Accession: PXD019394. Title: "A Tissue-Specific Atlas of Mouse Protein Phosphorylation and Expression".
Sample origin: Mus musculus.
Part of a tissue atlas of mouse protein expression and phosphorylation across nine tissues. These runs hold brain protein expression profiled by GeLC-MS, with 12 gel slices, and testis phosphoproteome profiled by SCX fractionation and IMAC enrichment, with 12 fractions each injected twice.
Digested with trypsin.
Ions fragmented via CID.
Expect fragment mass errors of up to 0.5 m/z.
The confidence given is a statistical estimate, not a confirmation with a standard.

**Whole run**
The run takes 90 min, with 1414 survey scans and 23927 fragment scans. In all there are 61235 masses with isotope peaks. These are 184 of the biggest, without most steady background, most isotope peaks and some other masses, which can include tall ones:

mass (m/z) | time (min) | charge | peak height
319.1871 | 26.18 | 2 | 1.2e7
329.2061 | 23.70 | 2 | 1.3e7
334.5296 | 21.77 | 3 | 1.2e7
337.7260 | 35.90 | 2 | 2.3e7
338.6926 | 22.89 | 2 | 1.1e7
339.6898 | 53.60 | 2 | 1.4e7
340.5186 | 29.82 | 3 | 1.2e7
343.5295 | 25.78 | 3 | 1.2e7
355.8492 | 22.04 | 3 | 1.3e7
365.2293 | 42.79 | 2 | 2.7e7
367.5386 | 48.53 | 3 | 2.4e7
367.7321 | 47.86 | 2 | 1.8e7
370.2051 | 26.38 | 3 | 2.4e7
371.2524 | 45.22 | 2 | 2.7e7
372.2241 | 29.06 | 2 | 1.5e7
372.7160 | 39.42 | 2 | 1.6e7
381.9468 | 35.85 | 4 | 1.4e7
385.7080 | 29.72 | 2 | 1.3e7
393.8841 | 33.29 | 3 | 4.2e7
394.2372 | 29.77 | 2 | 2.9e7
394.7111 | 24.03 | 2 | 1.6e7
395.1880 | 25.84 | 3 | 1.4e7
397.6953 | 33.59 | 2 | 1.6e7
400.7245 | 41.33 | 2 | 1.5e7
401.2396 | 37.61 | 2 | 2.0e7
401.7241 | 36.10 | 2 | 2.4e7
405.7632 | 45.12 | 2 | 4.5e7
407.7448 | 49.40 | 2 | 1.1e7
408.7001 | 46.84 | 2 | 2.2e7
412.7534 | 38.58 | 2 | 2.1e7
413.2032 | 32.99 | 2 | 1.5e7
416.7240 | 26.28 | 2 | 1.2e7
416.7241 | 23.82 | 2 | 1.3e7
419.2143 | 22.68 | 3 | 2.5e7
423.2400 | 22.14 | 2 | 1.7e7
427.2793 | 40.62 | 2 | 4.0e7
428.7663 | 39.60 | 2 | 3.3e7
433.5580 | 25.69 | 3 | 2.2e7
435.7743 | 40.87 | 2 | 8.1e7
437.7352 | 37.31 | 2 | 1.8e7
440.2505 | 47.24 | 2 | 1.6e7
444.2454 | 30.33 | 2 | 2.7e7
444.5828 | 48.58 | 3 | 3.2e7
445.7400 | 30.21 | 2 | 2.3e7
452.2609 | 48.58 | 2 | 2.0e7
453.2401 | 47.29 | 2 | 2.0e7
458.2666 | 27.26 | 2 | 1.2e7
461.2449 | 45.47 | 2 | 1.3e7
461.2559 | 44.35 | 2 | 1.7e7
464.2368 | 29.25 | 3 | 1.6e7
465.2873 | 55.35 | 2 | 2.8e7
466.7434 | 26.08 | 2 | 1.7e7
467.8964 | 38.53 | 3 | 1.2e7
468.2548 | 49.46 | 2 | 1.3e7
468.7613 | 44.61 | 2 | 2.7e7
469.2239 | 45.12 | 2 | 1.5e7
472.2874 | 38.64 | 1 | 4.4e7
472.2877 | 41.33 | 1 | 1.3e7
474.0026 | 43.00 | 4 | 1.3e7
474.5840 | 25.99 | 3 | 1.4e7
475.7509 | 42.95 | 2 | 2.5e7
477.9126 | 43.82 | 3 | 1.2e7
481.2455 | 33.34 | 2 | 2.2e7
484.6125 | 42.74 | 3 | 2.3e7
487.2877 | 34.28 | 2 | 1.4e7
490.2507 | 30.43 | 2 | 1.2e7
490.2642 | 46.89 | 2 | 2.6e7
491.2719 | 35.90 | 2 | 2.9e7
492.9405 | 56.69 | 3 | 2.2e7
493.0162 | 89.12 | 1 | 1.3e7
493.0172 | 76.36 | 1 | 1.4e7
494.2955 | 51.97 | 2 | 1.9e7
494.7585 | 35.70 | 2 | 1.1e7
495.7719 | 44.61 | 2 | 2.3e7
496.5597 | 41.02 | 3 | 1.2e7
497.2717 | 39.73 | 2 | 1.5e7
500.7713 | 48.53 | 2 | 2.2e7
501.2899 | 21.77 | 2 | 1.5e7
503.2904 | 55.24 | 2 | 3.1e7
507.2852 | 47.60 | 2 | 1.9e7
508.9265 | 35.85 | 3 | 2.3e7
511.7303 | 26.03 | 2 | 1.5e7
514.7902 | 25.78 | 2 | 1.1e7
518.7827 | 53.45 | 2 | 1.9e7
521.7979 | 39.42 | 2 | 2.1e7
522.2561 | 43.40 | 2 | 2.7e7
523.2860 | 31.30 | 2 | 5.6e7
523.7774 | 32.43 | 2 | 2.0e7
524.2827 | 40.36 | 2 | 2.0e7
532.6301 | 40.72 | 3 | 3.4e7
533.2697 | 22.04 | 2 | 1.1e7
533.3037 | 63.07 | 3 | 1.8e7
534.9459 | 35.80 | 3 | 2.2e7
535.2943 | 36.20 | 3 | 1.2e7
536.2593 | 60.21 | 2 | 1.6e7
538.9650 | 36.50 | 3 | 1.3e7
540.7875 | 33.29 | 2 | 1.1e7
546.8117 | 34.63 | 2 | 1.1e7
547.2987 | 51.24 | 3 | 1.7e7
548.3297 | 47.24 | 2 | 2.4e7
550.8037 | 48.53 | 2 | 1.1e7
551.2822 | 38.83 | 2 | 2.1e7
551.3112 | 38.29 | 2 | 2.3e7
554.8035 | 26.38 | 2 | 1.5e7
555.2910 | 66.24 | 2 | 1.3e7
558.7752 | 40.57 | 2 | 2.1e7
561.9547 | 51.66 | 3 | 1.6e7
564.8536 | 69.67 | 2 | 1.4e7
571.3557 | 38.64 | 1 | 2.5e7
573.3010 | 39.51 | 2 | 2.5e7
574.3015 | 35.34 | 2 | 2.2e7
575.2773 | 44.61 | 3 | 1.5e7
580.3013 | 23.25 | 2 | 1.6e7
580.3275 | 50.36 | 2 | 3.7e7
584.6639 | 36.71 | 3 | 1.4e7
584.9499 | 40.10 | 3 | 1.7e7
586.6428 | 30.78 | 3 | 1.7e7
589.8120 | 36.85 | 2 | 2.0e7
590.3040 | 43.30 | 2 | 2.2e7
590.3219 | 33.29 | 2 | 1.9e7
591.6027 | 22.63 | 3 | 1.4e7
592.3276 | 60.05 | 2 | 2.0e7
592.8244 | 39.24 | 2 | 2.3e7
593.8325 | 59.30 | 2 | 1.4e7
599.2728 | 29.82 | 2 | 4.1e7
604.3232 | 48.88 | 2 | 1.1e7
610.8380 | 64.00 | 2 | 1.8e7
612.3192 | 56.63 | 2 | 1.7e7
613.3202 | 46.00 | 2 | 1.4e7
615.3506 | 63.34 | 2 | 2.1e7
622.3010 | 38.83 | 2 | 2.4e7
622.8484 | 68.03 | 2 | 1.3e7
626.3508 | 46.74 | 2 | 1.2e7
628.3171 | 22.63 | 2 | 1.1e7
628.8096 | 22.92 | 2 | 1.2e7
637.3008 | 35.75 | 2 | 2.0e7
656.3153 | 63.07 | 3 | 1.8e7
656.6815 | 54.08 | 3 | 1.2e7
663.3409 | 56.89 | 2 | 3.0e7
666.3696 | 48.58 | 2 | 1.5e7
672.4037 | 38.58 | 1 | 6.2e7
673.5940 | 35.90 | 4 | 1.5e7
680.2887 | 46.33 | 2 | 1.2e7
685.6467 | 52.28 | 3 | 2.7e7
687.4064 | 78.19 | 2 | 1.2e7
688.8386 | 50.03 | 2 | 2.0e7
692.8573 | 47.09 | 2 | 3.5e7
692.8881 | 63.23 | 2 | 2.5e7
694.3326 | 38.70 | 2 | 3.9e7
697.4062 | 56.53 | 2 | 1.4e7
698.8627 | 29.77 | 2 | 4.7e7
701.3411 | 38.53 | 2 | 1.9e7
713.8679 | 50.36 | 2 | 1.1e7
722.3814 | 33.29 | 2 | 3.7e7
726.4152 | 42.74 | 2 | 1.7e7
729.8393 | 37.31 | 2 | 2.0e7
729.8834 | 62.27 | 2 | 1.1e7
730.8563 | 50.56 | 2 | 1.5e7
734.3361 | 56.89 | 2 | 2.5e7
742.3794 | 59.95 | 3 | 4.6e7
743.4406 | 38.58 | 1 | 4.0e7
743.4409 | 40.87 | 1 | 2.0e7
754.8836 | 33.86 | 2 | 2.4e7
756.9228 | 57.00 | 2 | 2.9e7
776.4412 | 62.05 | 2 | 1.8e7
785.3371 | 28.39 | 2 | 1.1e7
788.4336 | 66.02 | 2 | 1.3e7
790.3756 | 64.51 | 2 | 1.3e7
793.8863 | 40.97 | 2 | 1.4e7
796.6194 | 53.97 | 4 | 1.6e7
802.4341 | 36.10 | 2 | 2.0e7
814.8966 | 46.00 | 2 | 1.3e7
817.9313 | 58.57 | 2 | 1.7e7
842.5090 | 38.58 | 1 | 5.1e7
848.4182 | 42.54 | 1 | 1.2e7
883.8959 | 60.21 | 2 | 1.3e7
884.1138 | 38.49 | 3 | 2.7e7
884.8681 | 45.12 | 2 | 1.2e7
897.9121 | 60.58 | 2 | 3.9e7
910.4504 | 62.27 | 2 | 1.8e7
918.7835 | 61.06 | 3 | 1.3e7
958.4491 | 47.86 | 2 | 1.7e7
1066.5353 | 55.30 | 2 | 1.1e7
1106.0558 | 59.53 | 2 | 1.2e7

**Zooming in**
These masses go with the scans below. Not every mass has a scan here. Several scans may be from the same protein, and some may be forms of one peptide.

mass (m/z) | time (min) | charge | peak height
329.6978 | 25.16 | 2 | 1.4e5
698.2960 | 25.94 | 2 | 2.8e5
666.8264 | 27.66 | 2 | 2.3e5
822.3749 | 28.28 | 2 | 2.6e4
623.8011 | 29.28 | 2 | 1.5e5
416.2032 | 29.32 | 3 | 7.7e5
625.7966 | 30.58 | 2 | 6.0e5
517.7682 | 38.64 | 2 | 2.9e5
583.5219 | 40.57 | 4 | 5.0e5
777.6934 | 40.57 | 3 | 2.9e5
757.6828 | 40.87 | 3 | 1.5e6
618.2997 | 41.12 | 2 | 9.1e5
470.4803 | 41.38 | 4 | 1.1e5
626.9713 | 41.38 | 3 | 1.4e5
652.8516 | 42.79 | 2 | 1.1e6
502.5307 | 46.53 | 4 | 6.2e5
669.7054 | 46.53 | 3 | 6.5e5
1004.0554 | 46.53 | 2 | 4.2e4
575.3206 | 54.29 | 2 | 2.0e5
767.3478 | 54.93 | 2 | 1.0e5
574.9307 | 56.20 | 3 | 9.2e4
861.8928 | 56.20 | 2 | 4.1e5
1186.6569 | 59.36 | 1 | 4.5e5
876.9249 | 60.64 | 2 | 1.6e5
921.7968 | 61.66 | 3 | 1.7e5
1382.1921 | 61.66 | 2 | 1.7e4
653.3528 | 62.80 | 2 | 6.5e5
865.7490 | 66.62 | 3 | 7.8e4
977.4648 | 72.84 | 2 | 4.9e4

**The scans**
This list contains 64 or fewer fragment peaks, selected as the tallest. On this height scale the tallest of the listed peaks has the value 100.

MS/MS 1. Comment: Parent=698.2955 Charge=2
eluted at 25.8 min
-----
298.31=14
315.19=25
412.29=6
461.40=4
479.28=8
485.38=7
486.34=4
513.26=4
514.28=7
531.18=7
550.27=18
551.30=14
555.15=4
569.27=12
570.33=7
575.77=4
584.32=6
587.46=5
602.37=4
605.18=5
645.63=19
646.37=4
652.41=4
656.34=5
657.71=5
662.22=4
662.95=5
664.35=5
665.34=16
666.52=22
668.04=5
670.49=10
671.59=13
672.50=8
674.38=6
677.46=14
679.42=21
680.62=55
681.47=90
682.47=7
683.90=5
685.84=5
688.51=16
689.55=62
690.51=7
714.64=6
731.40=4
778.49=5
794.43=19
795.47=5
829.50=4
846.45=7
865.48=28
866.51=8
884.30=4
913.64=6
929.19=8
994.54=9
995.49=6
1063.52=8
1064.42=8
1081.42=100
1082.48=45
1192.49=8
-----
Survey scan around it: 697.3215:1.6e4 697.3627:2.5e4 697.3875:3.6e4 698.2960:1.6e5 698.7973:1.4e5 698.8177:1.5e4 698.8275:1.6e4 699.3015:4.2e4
Peptide call: WQSEAEDAM[+15.9949]QGK
Confidence in the match: 99%
Alternatives: none close
Source protein: HECT domain E3 ubiquitin protein ligase 4 (Hectd4, E9Q2E4)
Interpreted peaks: 1081.42 is y10, 689.55 is parent-18(2+), 1082.48 is y10 iso1, 865.48 is y8, 315.19 is b2, 794.43 is y7, 550.27 is y5, 665.34 is y6, 994.54 is y9, 479.28 is y4, 866.51 is y8 iso1, 1192.49 is b10, 1063.52 is y10-18, 514.28 is b4-17, 846.45 is b7, 531.18 is b4, 584.32 is b5-18, 995.49 is y9 iso1, 795.47 is y7 iso1, 602.37 is b5, 731.40 is b6, 513.26 is b4-18

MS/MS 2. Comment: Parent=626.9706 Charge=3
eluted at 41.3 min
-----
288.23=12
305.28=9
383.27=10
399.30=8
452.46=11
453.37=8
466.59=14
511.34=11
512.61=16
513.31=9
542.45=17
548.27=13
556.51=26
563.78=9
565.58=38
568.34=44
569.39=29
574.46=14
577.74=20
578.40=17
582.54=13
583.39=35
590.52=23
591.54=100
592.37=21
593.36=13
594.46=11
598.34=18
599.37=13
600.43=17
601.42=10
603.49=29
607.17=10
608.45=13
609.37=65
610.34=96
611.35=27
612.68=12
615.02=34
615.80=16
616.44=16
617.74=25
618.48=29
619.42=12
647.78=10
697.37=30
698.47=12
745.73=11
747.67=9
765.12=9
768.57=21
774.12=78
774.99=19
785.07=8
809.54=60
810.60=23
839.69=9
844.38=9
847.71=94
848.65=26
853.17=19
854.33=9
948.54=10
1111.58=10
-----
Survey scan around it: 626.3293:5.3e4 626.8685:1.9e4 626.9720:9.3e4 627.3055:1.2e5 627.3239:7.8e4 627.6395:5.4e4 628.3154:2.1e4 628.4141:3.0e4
Peptide call: ANFGSRPFAYAEGQAHR
Confidence in the match: 99%
Alternatives: none close
Source protein: HECT domain E3 ubiquitin protein ligase 4 (Hectd4, E9Q2E4)
Interpreted peaks: 591.54 is b11(2+), 847.71 is y15(2+), 774.12 is y14(2+), 568.34 is y5, 565.58 is y15(3+), 697.37 is y6, 556.51 is b10(2+), 768.57 is y7, 853.17 is b16(2+), 698.47 is y6 iso1, 745.73 is y13(2+), 511.34 is y4, 948.54 is b9, 1111.58 is b10, 383.27 is y3

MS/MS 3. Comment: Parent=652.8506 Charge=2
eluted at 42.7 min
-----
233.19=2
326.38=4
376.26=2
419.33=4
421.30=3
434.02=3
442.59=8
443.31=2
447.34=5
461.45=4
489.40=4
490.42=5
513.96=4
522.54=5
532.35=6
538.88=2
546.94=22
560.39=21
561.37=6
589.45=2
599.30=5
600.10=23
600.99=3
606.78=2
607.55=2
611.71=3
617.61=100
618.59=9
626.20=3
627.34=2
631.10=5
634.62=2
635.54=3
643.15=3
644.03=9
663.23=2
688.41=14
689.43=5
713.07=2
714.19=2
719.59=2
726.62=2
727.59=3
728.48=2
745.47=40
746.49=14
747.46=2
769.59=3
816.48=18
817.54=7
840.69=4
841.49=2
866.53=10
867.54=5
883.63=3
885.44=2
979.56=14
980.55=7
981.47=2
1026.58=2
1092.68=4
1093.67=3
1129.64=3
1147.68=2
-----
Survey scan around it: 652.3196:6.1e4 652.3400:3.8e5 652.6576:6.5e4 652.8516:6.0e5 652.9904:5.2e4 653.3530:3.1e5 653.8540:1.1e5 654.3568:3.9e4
Peptide call: LVIYAGPNTNSR
Confidence in the match: 99%
Alternatives: none close
Source protein: HECT domain E3 ubiquitin protein ligase 4 (Hectd4, E9Q2E4)
Interpreted peaks: 617.61 is b6, 745.47 is y7, 546.94 is y10(2+), 560.39 is b5, 816.48 is y8, 979.56 is y9, 688.41 is y6, 746.49 is y7 iso1, 644.03 is parent-18(2+), 618.59 is b6 iso1, 980.55 is y9 iso1, 817.54 is y8 iso1, 561.37 is b5 iso1, 532.35 is a5, 490.42 is y9(2+), 689.43 is y6 iso1, 461.45 is a4, 489.40 is b4, 326.38 is b3, 1092.68 is y10, 1093.67 is y10 iso1, 376.26 is y3, 589.45 is a6, 1026.58 is b10-17

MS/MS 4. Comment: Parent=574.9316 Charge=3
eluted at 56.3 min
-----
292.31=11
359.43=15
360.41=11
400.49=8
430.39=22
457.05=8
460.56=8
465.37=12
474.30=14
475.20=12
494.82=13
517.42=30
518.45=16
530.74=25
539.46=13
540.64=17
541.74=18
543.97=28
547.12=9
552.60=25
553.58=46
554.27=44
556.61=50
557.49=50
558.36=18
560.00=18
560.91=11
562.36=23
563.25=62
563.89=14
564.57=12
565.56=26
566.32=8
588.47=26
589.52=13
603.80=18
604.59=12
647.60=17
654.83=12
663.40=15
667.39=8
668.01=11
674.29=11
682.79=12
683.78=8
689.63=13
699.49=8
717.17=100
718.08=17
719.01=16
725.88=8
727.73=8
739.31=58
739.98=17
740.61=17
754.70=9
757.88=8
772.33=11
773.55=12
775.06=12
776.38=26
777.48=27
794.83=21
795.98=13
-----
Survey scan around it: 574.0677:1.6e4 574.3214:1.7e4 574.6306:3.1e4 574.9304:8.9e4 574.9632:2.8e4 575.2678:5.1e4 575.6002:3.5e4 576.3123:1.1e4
Peptide call: GGC[+57.0215]C[+57.0215]EVITEEASAALR
Confidence in the match: 99%
Alternatives: none close
Source protein: HECT domain E3 ubiquitin protein ligase 4 (Hectd4, E9Q2E4)
Interpreted peaks: 517.42 is y5, 776.38 is b7, 588.47 is y6, 430.39 is y4, 603.80 is b11(2+), 647.60 is b12(2+), 663.40 is b6, 359.43 is y3 or y7(2+), 474.30 is y9(2+), 589.52 is y6 iso1, 775.06 is b15(2+), 699.49 is y7-18

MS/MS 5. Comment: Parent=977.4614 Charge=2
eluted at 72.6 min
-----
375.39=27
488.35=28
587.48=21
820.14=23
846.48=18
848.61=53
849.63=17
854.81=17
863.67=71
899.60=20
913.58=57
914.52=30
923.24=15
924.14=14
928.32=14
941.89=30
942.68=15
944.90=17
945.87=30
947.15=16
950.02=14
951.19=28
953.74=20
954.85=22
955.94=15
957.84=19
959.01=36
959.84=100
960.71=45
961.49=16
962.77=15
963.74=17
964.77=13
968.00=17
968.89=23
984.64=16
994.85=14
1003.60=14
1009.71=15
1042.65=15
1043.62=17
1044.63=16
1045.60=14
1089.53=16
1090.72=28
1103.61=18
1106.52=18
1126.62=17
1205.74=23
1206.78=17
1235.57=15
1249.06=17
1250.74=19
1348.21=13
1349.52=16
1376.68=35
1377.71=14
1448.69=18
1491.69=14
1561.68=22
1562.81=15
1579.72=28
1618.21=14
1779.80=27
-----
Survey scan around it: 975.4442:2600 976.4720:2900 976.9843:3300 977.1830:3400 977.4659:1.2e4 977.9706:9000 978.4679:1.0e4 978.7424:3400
Peptide call: EVSFDGNDLENM[+15.9949]VLSLR
Confidence in the match: 99%
Alternatives: none close
Source protein: HECT domain E3 ubiquitin protein ligase 4 (Hectd4, E9Q2E4)
Interpreted peaks: 863.67 is y15(2+), 848.61 is y7, 1376.68 is y12, 1579.72 is b14, 1090.72 is y9, 488.35 is y4, 1779.80 is b16, 375.39 is y3, 820.14 is y14(2+), 968.89 is parent-18(2+), 1205.74 is y10, 1561.68 is b14-18, 587.48 is y5, 1448.69 is b13-18, 846.48 is b8-18, 1106.52 is b10, 1206.78 is y10 iso1, 849.63 is y7 iso1, 1089.53 is b10-17, 1349.52 is b12-18, 1562.81 is b14-18 iso1, 1491.69 is y13, 1377.71 is y12 iso1

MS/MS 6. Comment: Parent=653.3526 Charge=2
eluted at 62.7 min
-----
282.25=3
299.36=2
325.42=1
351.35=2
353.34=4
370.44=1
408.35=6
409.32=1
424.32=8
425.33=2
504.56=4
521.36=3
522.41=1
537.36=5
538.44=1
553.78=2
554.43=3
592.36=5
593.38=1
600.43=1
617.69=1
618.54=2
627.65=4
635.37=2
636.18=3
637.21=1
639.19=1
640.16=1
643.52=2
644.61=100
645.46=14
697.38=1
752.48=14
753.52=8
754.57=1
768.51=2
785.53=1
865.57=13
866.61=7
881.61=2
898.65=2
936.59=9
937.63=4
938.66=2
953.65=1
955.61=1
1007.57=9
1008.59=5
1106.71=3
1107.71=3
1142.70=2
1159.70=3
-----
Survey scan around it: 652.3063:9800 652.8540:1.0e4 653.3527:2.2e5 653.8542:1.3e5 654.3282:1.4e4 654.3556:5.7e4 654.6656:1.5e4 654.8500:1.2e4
Peptide call: QAVAALC[+57.0215]ALGGFK
Confidence in the match: 99%
Alternatives: none close
Source protein: HECT domain E3 ubiquitin protein ligase 4 (Hectd4, E9Q2E4)
Interpreted peaks: 644.61 is parent-18(2+), 752.48 is y7, 865.57 is y8, 1007.57 is y10, 936.59 is y9, 753.52 is y7 iso1, 424.32 is b5-17, 866.61 is y8 iso1, 408.35 is y4, 592.36 is y6, 537.36 is b6-17, 1008.59 is y10 iso1, 353.34 is b4-17, 1106.71 is y11, 554.43 is b6, 1159.70 is b12, 282.25 is b3-17, 521.36 is y5, 351.35 is y3, 898.65 is b9, 768.51 is b8-17, 299.36 is b3, 425.33 is b5-17 iso1, 409.32 is y4 iso1, 593.38 is y6 iso1, 785.53 is b8, 955.61 is b10, 522.41 is y5 iso1, 538.44 is b6-17 iso1

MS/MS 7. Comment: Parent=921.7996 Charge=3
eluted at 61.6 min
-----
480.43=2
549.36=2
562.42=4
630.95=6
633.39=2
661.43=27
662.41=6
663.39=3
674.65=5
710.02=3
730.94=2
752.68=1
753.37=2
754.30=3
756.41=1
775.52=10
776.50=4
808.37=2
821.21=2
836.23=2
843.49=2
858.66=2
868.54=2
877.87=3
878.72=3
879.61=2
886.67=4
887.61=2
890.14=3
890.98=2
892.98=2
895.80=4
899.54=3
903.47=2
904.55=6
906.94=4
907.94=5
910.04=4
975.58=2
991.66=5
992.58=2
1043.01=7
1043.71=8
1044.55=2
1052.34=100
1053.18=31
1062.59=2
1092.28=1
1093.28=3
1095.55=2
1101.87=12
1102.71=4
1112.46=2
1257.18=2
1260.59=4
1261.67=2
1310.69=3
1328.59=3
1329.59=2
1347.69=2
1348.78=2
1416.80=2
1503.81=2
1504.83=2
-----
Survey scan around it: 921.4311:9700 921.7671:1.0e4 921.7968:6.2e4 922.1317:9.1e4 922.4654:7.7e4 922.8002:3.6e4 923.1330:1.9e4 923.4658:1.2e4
Peptide call: LADYVVPGC[+57.0215]QTVLSPTASEPDTTLTK
Confidence in the match: 90%
Alternatives: none close
Source protein: HECT domain E3 ubiquitin protein ligase 4 (Hectd4, E9Q2E4)
Interpreted peaks: 1052.34 is y20(2+), 661.43 is b6, 1101.87 is y21(2+), 775.52 is y7, 662.41 is b6 iso1, 630.95 is y12(2+), 904.55 is y8, 991.66 is y9, 674.65 is y13(2+), 1260.59 is y12, 562.42 is b5, 776.50 is y7 iso1, 1416.80 is b13, 1347.69 is y13, 1348.78 is y13 iso1, 975.58 is b9, 1503.81 is b14, 1261.67 is y12 iso1, 1504.83 is b14 iso1, 992.58 is y9 iso1

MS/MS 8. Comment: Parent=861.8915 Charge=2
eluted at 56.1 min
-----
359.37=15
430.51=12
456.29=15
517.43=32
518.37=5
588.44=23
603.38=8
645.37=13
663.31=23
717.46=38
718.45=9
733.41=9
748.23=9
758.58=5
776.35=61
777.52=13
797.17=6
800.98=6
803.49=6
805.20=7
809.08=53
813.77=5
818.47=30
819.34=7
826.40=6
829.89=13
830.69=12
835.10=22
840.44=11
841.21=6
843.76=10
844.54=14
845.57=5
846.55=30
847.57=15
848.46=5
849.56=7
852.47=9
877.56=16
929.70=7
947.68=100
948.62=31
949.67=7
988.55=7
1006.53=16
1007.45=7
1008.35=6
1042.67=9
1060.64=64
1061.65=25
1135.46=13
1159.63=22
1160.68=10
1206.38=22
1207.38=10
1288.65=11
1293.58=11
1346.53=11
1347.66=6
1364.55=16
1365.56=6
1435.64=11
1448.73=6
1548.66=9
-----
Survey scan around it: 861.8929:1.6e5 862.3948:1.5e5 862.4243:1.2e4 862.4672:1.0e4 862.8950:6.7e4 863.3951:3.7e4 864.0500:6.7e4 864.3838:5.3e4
Same neutral mass as scan 4, in a different charge state and at about the same time. The peaks in common include that scan's b6, b7, y4, y5 and y6.
Peptide call: GGC[+57.0215]C[+57.0215]EVITEEASAALR
Confidence in the match: 99%
Alternatives: none close
Source protein: HECT domain E3 ubiquitin protein ligase 4 (Hectd4, E9Q2E4)
Interpreted peaks: 947.68 is y9, 1060.64 is y10, 776.35 is b7, 717.46 is y7, 517.43 is y5, 948.62 is y9 iso1, 846.55 is y8, 1061.65 is y10 iso1, 663.31 is b6, 588.44 is y6, 1159.63 is y11, 877.56 is b8, 1006.53 is b9, 1364.55 is b13, 847.57 is y8 iso1, 359.37 is y3, 645.37 is b6-18, 777.52 is b7 iso1, 1135.46 is b10, 430.51 is y4, 1435.64 is b14, 1346.53 is b13-18, 1293.58 is b12, 1288.65 is y12, 1160.68 is y11 iso1, 1548.66 is b15, 1042.67 is y10-18, 718.45 is y7 iso1, 1007.45 is b9 iso1, 929.70 is y9-18, 988.55 is b9-18, 805.20 is y14(2+), 1448.73 is y13, 1365.56 is b13 iso1, 1347.66 is b13-18 iso1, 518.37 is y5 iso1

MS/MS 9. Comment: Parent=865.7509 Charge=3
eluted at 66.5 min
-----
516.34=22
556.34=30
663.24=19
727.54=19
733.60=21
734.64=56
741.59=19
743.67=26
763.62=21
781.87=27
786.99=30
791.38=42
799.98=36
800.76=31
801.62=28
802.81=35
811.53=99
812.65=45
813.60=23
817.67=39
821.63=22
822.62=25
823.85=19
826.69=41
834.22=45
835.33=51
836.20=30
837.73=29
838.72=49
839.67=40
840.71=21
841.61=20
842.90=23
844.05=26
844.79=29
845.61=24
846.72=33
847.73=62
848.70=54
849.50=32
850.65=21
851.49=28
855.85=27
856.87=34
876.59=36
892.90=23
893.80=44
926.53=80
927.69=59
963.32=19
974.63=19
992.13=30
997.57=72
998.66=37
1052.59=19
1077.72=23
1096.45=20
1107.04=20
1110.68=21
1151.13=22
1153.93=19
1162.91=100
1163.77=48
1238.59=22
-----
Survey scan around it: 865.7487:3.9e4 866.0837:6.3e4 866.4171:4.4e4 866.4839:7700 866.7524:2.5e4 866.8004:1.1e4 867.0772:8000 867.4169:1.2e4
Peptide call: AC[+57.0215]M[+15.9949]FSSHLTSVTFLADPSAGGGLPR
Confidence in the match: 90%
Alternatives: none close
Source protein: HECT domain E3 ubiquitin protein ligase 4 (Hectd4, E9Q2E4)
Interpreted peaks: 1162.91 is b23(2+), 811.53 is y9, 926.53 is y10, 997.57 is y11, 927.69 is y10 iso1, 835.33 is b15(2+), 812.65 is y9 iso1, 998.66 is y11 iso1, 799.98 is b14(2+), 992.13 is y20(2+), 556.34 is y6, 743.67 is b13(2+), 892.90 is b16(2+), 1077.72 is b21(2+), 1110.68 is y12

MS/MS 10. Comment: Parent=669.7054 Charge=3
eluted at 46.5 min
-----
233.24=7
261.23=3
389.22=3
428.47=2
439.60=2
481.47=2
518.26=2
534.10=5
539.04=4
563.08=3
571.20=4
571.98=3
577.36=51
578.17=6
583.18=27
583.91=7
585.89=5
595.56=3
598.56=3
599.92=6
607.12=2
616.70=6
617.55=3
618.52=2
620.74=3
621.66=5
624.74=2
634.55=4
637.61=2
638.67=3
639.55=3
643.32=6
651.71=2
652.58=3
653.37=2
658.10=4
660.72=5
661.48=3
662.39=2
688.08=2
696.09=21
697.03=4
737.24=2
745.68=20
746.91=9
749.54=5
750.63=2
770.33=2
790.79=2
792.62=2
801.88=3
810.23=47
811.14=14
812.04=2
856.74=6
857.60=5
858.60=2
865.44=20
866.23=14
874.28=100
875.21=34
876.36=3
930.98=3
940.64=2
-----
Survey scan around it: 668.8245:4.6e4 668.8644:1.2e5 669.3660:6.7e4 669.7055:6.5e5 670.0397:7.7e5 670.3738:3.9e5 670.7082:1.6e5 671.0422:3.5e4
Peptide call: FLQEVNSLAQKPSHPLAK
Confidence in the match: 99%
Alternatives: none close
Source protein: HECT domain E3 ubiquitin protein ligase 4 (Hectd4, E9Q2E4)
Interpreted peaks: 874.28 is y16(2+), 810.23 is y15(2+), 583.18 is y16(3+), 696.09 is y13(2+), 745.68 is y14(2+), 865.44 is y16-17(2+) or y16-18(2+), 233.24 is a2, 749.54 is y7, 539.04 is y10(2+), 595.56 is y11(2+), 261.23 is b2, 389.22 is b3, 518.26 is b4, 750.63 is y7 iso1

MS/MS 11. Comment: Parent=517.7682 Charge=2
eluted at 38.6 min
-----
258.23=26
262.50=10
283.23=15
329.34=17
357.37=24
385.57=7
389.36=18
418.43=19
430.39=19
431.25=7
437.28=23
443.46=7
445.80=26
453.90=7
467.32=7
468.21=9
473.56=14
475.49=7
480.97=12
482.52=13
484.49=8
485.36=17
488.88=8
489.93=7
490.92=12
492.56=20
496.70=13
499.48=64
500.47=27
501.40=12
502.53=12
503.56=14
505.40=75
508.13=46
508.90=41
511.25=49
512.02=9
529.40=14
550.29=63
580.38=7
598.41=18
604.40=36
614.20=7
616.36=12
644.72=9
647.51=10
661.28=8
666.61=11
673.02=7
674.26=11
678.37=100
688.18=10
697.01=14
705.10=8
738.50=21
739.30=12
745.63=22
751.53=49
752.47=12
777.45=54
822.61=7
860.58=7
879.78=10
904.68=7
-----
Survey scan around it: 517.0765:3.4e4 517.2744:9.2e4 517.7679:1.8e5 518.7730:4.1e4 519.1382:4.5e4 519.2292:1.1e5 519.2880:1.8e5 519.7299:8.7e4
Peptide call: SGLVQLM[+15.9949]DR
Confidence in the match: 99%
Alternatives: none close
Source protein: HECT domain E3 ubiquitin protein ligase 4 (Hectd4, E9Q2E4)
Interpreted peaks: 678.37 is y5, 550.29 is y4, 777.45 is y6, 258.23 is b3, 445.80 is y7(2+), 357.37 is b4, 437.28 is y3, 389.36 is y6(2+), 598.41 is b6, 329.34 is a4, 485.36 is b5, 661.28 is y5-17, 580.38 is b6-18, 860.58 is b8, 467.32 is b5-18

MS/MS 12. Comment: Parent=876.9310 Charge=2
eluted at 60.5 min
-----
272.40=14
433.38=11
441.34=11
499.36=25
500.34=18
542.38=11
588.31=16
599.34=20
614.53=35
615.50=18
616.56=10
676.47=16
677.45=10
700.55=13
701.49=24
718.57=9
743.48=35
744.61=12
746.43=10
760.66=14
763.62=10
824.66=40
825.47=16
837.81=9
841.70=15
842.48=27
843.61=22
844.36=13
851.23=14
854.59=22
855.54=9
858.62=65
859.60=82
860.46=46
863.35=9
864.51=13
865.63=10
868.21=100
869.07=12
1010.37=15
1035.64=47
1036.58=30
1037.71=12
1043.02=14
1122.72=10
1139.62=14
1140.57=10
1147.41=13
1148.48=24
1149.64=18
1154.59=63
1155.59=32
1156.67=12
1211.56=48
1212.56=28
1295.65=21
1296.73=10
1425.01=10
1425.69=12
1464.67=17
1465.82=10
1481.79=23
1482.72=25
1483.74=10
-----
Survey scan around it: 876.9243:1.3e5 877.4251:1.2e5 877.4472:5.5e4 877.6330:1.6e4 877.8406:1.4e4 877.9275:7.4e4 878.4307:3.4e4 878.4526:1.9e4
Peptide call: QTVEFLYEEN[+0.9840]GGIPR
Confidence in the match: 90%
Alternatives: none close
Source protein: HECT domain E3 ubiquitin protein ligase 4 (Hectd4, E9Q2E4)
Interpreted peaks: 868.21 is parent-18(2+), 1035.64 is y9, 743.48 is y7, 614.53 is y6, 1036.58 is y9 iso1, 499.36 is y5, 1482.72 is b13 iso1, 701.49 is b6-17, 1148.48 is y10, 1481.79 is b13, 854.59 is y8-18, 1295.65 is y11, 615.50 is y6 iso1, 1149.64 is y10 iso1, 1464.67 is b13-17, 588.31 is b5-17, 272.40 is y2, 1139.62 is b9, 864.51 is b7-17, 700.55 is b6-18, 744.61 is y7 iso1, 441.34 is b4-17, 1425.01 is y12, 1296.73 is y11 iso1, 1122.72 is b9-17, 1465.82 is b13-17 iso1, 1140.57 is b9 iso1, 855.54 is y8-18 iso1, 718.57 is b6

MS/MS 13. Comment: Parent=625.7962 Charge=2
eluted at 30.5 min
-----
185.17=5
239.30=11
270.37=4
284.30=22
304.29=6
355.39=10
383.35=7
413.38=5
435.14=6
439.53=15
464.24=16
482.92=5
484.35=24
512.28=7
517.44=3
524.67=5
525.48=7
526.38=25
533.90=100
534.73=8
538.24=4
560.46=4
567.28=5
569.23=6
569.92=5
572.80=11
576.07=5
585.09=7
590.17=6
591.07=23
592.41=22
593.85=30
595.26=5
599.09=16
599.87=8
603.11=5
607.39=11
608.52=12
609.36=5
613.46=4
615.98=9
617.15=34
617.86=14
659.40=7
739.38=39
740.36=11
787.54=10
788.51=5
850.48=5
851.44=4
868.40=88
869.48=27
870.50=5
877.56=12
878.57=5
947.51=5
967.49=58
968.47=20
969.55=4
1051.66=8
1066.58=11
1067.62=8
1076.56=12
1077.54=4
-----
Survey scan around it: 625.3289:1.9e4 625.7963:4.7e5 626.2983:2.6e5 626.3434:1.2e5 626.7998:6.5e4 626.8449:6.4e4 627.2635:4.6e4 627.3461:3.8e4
Peptide call: LAVVEM[+15.9949]QC[+57.0215]ER
Confidence in the match: 99%
Alternatives: none close
Source protein: HECT domain E3 ubiquitin protein ligase 4 (Hectd4, E9Q2E4)
Interpreted peaks: 533.90 is y8(2+), 868.40 is y6, 967.49 is y7, 739.38 is y5, 617.15 is parent-18(2+), 869.48 is y6 iso1, 484.35 is y7(2+) or a5, 284.30 is b3, 592.41 is y4, 968.47 is y7 iso1, 464.24 is y3, 1076.56 is b9, 740.36 is y5 iso1, 1066.58 is y8, 355.39 is a4, 787.54 is b7, 1067.62 is y8 iso1, 383.35 is b4, 512.28 is b5, 659.40 is b6, 304.29 is y2, 850.48 is y6-18, 185.17 is b2, 788.51 is b7 iso1, 947.51 is b8, 1077.54 is b9 iso1

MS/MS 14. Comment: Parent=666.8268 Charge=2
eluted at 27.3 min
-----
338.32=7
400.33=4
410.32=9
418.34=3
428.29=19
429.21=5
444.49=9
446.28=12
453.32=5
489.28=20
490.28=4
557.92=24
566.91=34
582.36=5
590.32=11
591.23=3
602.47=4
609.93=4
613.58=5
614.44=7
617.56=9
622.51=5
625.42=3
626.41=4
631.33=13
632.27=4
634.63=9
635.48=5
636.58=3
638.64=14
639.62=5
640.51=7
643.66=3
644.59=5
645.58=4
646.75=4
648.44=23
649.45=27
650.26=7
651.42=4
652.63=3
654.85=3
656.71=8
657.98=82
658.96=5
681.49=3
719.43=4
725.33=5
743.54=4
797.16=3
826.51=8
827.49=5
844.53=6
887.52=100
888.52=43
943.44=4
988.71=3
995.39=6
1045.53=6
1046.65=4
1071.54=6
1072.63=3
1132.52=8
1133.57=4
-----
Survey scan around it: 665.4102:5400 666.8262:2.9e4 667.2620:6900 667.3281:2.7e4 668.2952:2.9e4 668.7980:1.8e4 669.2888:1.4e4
Peptide call: SISGTPAETPAC[+71.0371]K
Confidence in the match: 70%
Alternatives: something unlisted (confidence 30%)
Source protein: HECT domain E3 ubiquitin protein ligase 4 (Hectd4, E9Q2E4), if the peptide is right
Interpreted peaks: 887.52 is y8, 657.98 is parent-18(2+), 888.52 is y8 iso1, 566.91 is y11(2+), 557.92 is y11-18(2+), 489.28 is y4, 428.29 is b5-18, 446.28 is b5, 590.32 is y5, 444.49 is y8(2+), 1132.52 is y11, 826.51 is b9-18, 614.44 is b7, 1045.53 is y10, 844.53 is b9, 429.21 is b5-18 iso1, 725.33 is b8-18, 827.49 is b9-18 iso1, 1133.57 is y11 iso1, 719.43 is y6, 743.54 is b8, 490.28 is y4 iso1, 1046.65 is y10 iso1, 591.23 is y5 iso1, 418.34 is a5

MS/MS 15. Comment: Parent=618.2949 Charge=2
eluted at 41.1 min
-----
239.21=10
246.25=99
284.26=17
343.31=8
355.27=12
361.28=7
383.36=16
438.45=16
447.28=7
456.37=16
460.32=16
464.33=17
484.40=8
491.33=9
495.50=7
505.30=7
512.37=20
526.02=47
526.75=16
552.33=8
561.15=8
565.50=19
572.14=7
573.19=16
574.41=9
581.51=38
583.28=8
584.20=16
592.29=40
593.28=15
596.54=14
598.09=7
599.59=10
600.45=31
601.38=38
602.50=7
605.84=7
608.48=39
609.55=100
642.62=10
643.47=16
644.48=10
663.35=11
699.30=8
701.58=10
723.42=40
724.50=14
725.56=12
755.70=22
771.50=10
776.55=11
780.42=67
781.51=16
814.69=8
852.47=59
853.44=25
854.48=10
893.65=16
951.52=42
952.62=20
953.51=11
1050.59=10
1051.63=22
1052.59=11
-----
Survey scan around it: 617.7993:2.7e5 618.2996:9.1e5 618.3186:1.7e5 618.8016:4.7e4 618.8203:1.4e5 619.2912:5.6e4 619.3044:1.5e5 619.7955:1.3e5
Peptide call: LAVVEMQC[+57.0215]ER with an M+1 precursor
Confidence in the match: 90%
Alternatives: none close
Source protein: HECT domain E3 ubiquitin protein ligase 4 (Hectd4, E9Q2E4)
Interpreted peaks: 852.47 is y6, 526.02 is y8(2+), 951.52 is y7, 723.42 is y5, 592.29 is y4, 853.44 is y6 iso1, 512.37 is b5, 952.62 is y7 iso1, 284.26 is b3, 464.33 is y3, 383.36 is b4, 643.47 is b6, 593.28 is y4 iso1, 724.50 is y5 iso1, 355.27 is a4, 771.50 is b7, 1050.59 is y8, 484.40 is a5, 552.33 is y9-18(2+), 447.28 is y3-17

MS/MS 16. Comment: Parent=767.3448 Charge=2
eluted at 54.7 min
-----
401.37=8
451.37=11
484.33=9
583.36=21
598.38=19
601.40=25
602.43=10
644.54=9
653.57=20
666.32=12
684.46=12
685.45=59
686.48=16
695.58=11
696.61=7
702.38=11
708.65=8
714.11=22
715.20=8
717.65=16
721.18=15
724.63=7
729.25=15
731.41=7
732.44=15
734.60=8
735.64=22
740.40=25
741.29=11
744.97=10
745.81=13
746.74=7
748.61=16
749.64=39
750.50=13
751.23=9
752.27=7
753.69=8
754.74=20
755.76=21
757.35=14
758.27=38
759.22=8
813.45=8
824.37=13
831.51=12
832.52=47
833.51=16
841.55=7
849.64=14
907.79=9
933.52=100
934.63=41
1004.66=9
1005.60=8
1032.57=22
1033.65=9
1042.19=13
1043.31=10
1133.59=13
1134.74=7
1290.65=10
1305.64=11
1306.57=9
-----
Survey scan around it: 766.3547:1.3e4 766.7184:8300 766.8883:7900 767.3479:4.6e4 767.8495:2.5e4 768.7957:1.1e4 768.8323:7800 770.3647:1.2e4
Peptide call: VEGDTVTFSFEM[+15.9949]R
Confidence in the match: 99%
Alternatives: none close
Source protein: HECT domain E3 ubiquitin protein ligase 4 (Hectd4, E9Q2E4)
Interpreted peaks: 933.52 is y7, 685.45 is y5, 832.52 is y6, 934.63 is y7 iso1, 758.27 is parent-18(2+), 601.40 is b6, 1032.57 is y8, 583.36 is b6-18, 653.57 is y11(2+), 598.38 is y4, 833.51 is y6 iso1, 686.48 is y5 iso1, 849.64 is b8, 1133.59 is y9, 684.46 is b7-18, 831.51 is b8-18, 1305.64 is y11, 451.37 is y3, 702.38 is b7, 602.43 is b6 iso1, 484.33 is b5-18, 1306.57 is y11 iso1, 1033.65 is y8 iso1, 401.37 is b4, 1134.74 is y9 iso1

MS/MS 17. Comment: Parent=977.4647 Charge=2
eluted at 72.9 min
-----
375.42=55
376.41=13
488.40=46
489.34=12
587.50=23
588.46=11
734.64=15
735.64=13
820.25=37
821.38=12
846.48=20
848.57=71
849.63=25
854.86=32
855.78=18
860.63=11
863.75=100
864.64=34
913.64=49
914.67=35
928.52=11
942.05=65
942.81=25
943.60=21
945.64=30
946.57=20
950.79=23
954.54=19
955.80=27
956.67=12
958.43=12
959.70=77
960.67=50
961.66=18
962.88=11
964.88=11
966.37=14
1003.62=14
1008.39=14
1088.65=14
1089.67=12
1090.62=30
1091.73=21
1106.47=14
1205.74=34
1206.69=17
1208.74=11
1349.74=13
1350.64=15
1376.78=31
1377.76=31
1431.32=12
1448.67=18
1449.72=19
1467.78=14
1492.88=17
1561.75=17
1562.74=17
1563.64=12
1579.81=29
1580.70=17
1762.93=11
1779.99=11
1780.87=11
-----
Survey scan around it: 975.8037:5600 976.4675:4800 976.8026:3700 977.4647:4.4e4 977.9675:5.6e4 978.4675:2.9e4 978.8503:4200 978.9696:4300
Same precursor as scan 5 and at about the same time. The peaks in common include scan 5's y4, y5, y7, y9, y10, y12, y14(2+) and y15(2+).
Peptide call: EVSFDGNDLENM[+15.9949]VLSLR
Confidence in the match: 99%
Alternatives: none close
Source protein: HECT domain E3 ubiquitin protein ligase 4 (Hectd4, E9Q2E4)
Interpreted peaks: 863.75 is y15(2+), 848.57 is y7, 375.42 is y3, 488.40 is y4, 820.25 is y14(2+), 1205.74 is y10, 1376.78 is y12, 1377.76 is y12 iso1, 1090.62 is y9, 1579.81 is b14, 849.63 is y7 iso1, 587.50 is y5, 1091.73 is y9 iso1, 846.48 is b8-18, 1449.72 is b13-17, 1448.67 is b13-18, 1206.69 is y10 iso1, 1561.75 is b14-18, 1580.70 is b14 iso1, 734.64 is y6, 1350.64 is b12-17, 1088.65 is b10-18, 1106.47 is b10, 376.41 is y3 iso1, 1089.67 is b10-18 iso1, 489.34 is y4 iso1, 1779.99 is b16, 1762.93 is b16-17, 1780.87 is b16 iso1, 588.46 is y5 iso1

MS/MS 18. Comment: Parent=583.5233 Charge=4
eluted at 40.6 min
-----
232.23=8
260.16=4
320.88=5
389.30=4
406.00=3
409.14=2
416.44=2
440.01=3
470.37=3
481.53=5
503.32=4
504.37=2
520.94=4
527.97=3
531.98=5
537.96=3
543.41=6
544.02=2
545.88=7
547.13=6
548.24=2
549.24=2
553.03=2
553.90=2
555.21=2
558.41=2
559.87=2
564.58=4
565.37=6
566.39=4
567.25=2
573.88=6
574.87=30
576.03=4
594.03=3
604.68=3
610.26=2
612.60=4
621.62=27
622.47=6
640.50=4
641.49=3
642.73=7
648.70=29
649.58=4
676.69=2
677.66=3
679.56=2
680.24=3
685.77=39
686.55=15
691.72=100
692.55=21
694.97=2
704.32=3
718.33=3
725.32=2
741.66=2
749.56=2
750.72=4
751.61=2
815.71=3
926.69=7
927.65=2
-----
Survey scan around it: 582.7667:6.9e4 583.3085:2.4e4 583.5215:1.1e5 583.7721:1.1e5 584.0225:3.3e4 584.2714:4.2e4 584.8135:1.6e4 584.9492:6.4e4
Peptide call: C[+57.0215]VEWEKEEGGSTEAVHSGLAR
Confidence in the match: 99%
Alternatives: none close
Source protein: HECT domain E3 ubiquitin protein ligase 4 (Hectd4, E9Q2E4)
Interpreted peaks: 691.72 is y19(3+), 685.77 is y14(2+), 648.70 is y18(3+), 621.62 is y13(2+), 260.16 is b2, 640.50 is y6, 389.30 is b3, 503.32 is y5, 704.32 is b5, 416.44 is y4

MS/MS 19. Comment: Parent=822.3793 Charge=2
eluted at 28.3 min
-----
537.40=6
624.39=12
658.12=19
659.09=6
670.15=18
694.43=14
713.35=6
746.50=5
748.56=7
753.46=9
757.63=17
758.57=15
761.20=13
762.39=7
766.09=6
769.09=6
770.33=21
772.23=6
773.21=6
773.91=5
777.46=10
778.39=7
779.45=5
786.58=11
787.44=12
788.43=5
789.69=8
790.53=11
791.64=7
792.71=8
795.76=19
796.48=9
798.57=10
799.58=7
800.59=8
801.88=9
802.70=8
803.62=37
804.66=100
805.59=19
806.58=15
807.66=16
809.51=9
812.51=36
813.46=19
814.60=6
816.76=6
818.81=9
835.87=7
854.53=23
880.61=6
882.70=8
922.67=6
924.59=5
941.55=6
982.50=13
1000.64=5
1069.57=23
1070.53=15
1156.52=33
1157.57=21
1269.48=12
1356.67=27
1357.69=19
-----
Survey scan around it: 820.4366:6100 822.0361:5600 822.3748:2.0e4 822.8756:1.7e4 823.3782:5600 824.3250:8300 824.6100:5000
Peptide call: LC[+71.0371]SLSSQTESSSSEK
Confidence in the match: 90%
Alternatives: none close
Source protein: HECT domain E3 ubiquitin protein ligase 4 (Hectd4, E9Q2E4)
Interpreted peaks: 1156.52 is y11, 1356.67 is y13, 1069.57 is y10, 854.53 is y8, 1157.57 is y11 iso1, 1357.69 is y13 iso1, 1070.53 is y10 iso1, 982.50 is y9, 624.39 is y6, 790.53 is b7, 753.46 is y7, 766.09 is y14(2+), 537.40 is y5

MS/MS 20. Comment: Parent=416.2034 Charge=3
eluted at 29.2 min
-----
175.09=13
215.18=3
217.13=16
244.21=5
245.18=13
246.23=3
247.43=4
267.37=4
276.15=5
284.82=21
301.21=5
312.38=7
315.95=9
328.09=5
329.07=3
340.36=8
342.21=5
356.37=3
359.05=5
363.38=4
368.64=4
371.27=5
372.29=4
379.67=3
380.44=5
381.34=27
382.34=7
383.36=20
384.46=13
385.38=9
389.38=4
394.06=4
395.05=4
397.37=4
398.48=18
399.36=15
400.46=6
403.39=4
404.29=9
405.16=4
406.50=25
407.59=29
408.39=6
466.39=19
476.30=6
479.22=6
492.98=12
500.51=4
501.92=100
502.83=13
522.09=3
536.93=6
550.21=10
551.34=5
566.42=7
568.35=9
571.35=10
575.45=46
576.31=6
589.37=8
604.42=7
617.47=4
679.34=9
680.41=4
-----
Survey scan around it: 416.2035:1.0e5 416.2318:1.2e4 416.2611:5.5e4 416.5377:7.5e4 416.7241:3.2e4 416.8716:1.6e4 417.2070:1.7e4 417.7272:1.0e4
Against scan 2, this peptide measures about 632.30 Da lighter. The peaks in common include that scan's y3 and y5. Shifted by that mass: scan 2's b10 to 479.22 (b4 here).
Peptide call: PFAYAEGQAHR
Confidence in the match: 99%
Alternatives: none close
Source protein: HECT domain E3 ubiquitin protein ligase 4 (Hectd4, E9Q2E4)
Interpreted peaks: 501.92 is y9(2+), 575.45 is y10(2+), 284.82 is y5(2+), 383.36 is y3, 466.39 is y8(2+), 217.13 is a2, 175.09 is y1, 245.18 is b2, 550.21 is b5, 568.35 is y5, 679.34 is b6, 479.22 is b4, 551.34 is b5 iso1, 680.41 is b6 iso1

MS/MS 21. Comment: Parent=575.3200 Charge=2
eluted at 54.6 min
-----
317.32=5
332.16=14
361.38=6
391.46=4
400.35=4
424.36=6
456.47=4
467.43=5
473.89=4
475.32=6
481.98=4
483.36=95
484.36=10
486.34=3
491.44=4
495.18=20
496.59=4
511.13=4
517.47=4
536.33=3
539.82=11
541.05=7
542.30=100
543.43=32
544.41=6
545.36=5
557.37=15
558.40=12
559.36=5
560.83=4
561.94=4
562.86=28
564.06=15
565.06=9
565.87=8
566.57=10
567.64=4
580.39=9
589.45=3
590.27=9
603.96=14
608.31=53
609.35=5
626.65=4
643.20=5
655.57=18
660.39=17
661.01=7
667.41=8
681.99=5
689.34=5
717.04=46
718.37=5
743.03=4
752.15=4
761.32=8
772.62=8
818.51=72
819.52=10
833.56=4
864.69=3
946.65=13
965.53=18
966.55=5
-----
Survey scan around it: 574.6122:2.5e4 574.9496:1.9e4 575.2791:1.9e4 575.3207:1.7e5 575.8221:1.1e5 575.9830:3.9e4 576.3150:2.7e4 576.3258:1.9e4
Peptide call: ALM[+15.9949]YIPQLGK
Confidence in the match: 99%
Alternatives: none close
Source protein: HECT domain E3 ubiquitin protein ligase 4 (Hectd4, E9Q2E4)
Interpreted peaks: 542.30 is y5, 483.36 is y8(2+), 818.51 is y7, 608.31 is b5, 543.43 is y5 iso1, 495.18 is b4, 965.53 is y8, 332.16 is b3, 946.65 is b8, 539.82 is y9(2+), 819.52 is y7 iso1, 566.57 is parent-18(2+), 590.27 is b5-18, 609.35 is b5 iso1, 966.55 is y8 iso1, 317.32 is y3, 833.56 is b7

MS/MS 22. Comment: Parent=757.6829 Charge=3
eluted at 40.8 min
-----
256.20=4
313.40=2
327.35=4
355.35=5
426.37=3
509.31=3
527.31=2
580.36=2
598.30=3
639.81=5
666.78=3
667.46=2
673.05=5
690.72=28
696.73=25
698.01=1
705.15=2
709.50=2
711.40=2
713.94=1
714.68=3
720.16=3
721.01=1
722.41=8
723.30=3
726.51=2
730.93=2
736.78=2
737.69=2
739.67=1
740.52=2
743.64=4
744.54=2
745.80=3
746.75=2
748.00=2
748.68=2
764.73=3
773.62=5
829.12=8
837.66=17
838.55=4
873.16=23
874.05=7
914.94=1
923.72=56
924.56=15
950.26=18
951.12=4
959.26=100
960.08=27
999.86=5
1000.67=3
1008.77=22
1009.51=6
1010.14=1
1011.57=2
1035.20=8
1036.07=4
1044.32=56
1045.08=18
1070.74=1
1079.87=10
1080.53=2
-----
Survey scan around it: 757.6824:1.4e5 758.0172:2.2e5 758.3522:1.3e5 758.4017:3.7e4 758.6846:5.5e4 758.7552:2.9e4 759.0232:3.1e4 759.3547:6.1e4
Peptide call: IAAVATAQQQYDSDTSC[+71.0371]HYK
Confidence in the match: 65%
Alternatives: something unlisted (confidence 35%)
Source protein: HECT domain E3 ubiquitin protein ligase 4 (Hectd4, E9Q2E4), if the peptide is right
Interpreted peaks: 959.26 is y16(2+), 923.72 is y15(2+), 1044.32 is y18(2+), 696.73 is y18(3+), 873.16 is y14(2+), 1008.77 is y17(2+), 950.26 is y16-18(2+) or y16-17(2+), 837.66 is y13(2+), 1079.87 is y19(2+), 1035.20 is y18-18(2+), 355.35 is b4, 256.20 is b3, 598.30 is b7, 426.37 is b5, 509.31 is b6-18

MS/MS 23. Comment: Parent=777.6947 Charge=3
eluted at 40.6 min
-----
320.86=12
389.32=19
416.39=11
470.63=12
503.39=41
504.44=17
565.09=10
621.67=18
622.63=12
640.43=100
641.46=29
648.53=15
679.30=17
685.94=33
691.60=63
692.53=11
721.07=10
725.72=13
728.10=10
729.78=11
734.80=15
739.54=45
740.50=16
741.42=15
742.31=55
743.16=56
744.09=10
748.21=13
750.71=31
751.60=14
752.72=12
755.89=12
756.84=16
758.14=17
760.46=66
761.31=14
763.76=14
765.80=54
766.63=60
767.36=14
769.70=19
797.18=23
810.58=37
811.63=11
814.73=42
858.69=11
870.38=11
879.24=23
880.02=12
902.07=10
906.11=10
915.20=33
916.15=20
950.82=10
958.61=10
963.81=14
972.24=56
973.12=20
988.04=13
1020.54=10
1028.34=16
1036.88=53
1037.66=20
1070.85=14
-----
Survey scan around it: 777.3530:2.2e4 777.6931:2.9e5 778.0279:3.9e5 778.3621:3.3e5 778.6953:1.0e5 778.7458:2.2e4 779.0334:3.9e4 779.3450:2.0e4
Same neutral mass as scan 18, in a different charge state and at about the same time. The peaks in common include that scan's b3, y4, y5, y6, y13(2+), y14(2+) and y19(3+).
Peptide call: C[+57.0215]VEWEKEEGGSTEAVHSGLAR
Confidence in the match: 99%
Alternatives: none close
Source protein: HECT domain E3 ubiquitin protein ligase 4 (Hectd4, E9Q2E4)
Interpreted peaks: 640.43 is y6, 691.60 is y19(3+), 972.24 is y18(2+), 1036.88 is y19(2+), 739.54 is y7, 814.73 is y16(2+), 503.39 is y5, 810.58 is y8, 915.20 is b16(2+), 685.94 is y14(2+), 750.71 is y15(2+), 641.46 is y6 iso1, 797.18 is b14(2+), 879.24 is y17(2+), 389.32 is b3, 621.67 is y13(2+), 504.44 is y5 iso1, 740.50 is y7 iso1, 320.86 is y6(2+), 811.63 is y8 iso1, 416.39 is y4, 958.61 is b17(2+), 906.11 is b16-18(2+)

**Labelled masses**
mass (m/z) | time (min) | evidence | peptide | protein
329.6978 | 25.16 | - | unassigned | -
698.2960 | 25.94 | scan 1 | WQSEAEDAM[+15.9949]QGK | Hectd4
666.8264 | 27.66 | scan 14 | SISGTPAETPAC[+71.0371]K (uncertain) | Hectd4, if the peptide is right
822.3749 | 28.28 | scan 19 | LC[+71.0371]SLSSQTESSSSEK | Hectd4
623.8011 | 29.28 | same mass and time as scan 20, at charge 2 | PFAYAEGQAHR | Hectd4
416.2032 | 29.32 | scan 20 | PFAYAEGQAHR | Hectd4
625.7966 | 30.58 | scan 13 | LAVVEM[+15.9949]QC[+57.0215]ER | Hectd4
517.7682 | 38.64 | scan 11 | SGLVQLM[+15.9949]DR | Hectd4
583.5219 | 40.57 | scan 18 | C[+57.0215]VEWEKEEGGSTEAVHSGLAR | Hectd4
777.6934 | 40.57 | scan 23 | C[+57.0215]VEWEKEEGGSTEAVHSGLAR | Hectd4
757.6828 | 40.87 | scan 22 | IAAVATAQQQYDSDTSC[+71.0371]HYK (uncertain) | Hectd4, if the peptide is right
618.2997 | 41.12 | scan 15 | LAVVEMQC[+57.0215]ER with an M+1 precursor | Hectd4
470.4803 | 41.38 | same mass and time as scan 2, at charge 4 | ANFGSRPFAYAEGQAHR | Hectd4
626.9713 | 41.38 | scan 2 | ANFGSRPFAYAEGQAHR | Hectd4
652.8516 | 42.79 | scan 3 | LVIYAGPNTNSR | Hectd4
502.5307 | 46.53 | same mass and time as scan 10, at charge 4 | FLQEVNSLAQKPSHPLAK | Hectd4
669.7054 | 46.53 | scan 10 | FLQEVNSLAQKPSHPLAK | Hectd4
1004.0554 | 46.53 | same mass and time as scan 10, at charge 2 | FLQEVNSLAQKPSHPLAK | Hectd4
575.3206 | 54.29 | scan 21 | ALM[+15.9949]YIPQLGK | Hectd4
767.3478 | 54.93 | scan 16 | VEGDTVTFSFEM[+15.9949]R | Hectd4
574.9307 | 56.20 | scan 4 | GGC[+57.0215]C[+57.0215]EVITEEASAALR | Hectd4
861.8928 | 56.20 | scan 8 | GGC[+57.0215]C[+57.0215]EVITEEASAALR | Hectd4
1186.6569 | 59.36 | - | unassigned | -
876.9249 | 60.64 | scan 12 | QTVEFLYEEN[+0.9840]GGIPR | Hectd4
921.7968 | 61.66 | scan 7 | LADYVVPGC[+57.0215]QTVLSPTASEPDTTLTK | Hectd4
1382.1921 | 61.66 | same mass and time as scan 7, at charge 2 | LADYVVPGC[+57.0215]QTVLSPTASEPDTTLTK | Hectd4
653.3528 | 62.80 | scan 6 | QAVAALC[+57.0215]ALGGFK | Hectd4
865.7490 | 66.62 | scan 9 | AC[+57.0215]M[+15.9949]FSSHLTSVTFLADPSAGGGLPR | Hectd4
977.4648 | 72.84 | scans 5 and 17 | EVSFDGNDLENM[+15.9949]VLSLR | Hectd4

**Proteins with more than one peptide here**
- Scans 1, 2, 3, 4, 5, 6, 7, 8, 9, 10, 11, 12, 13, 15, 16, 17, 18, 19, 20, 21 and 23: 17 peptides of HECT domain E3 ubiquitin protein ligase 4 (Hectd4, E9Q2E4). These scans cover residues 1111-1122, 1151-1163, 1391-1402, 1431-1447, 1450-1467, 1712-1735, 1757-1777, 1903-1928, 2001-2016, 2118-2127, 2152-2164, 2328-2337, 2376-2400, 2550-2566 and 2719-2733 of its 4418 residues. Scans 14 and 22 may belong here too.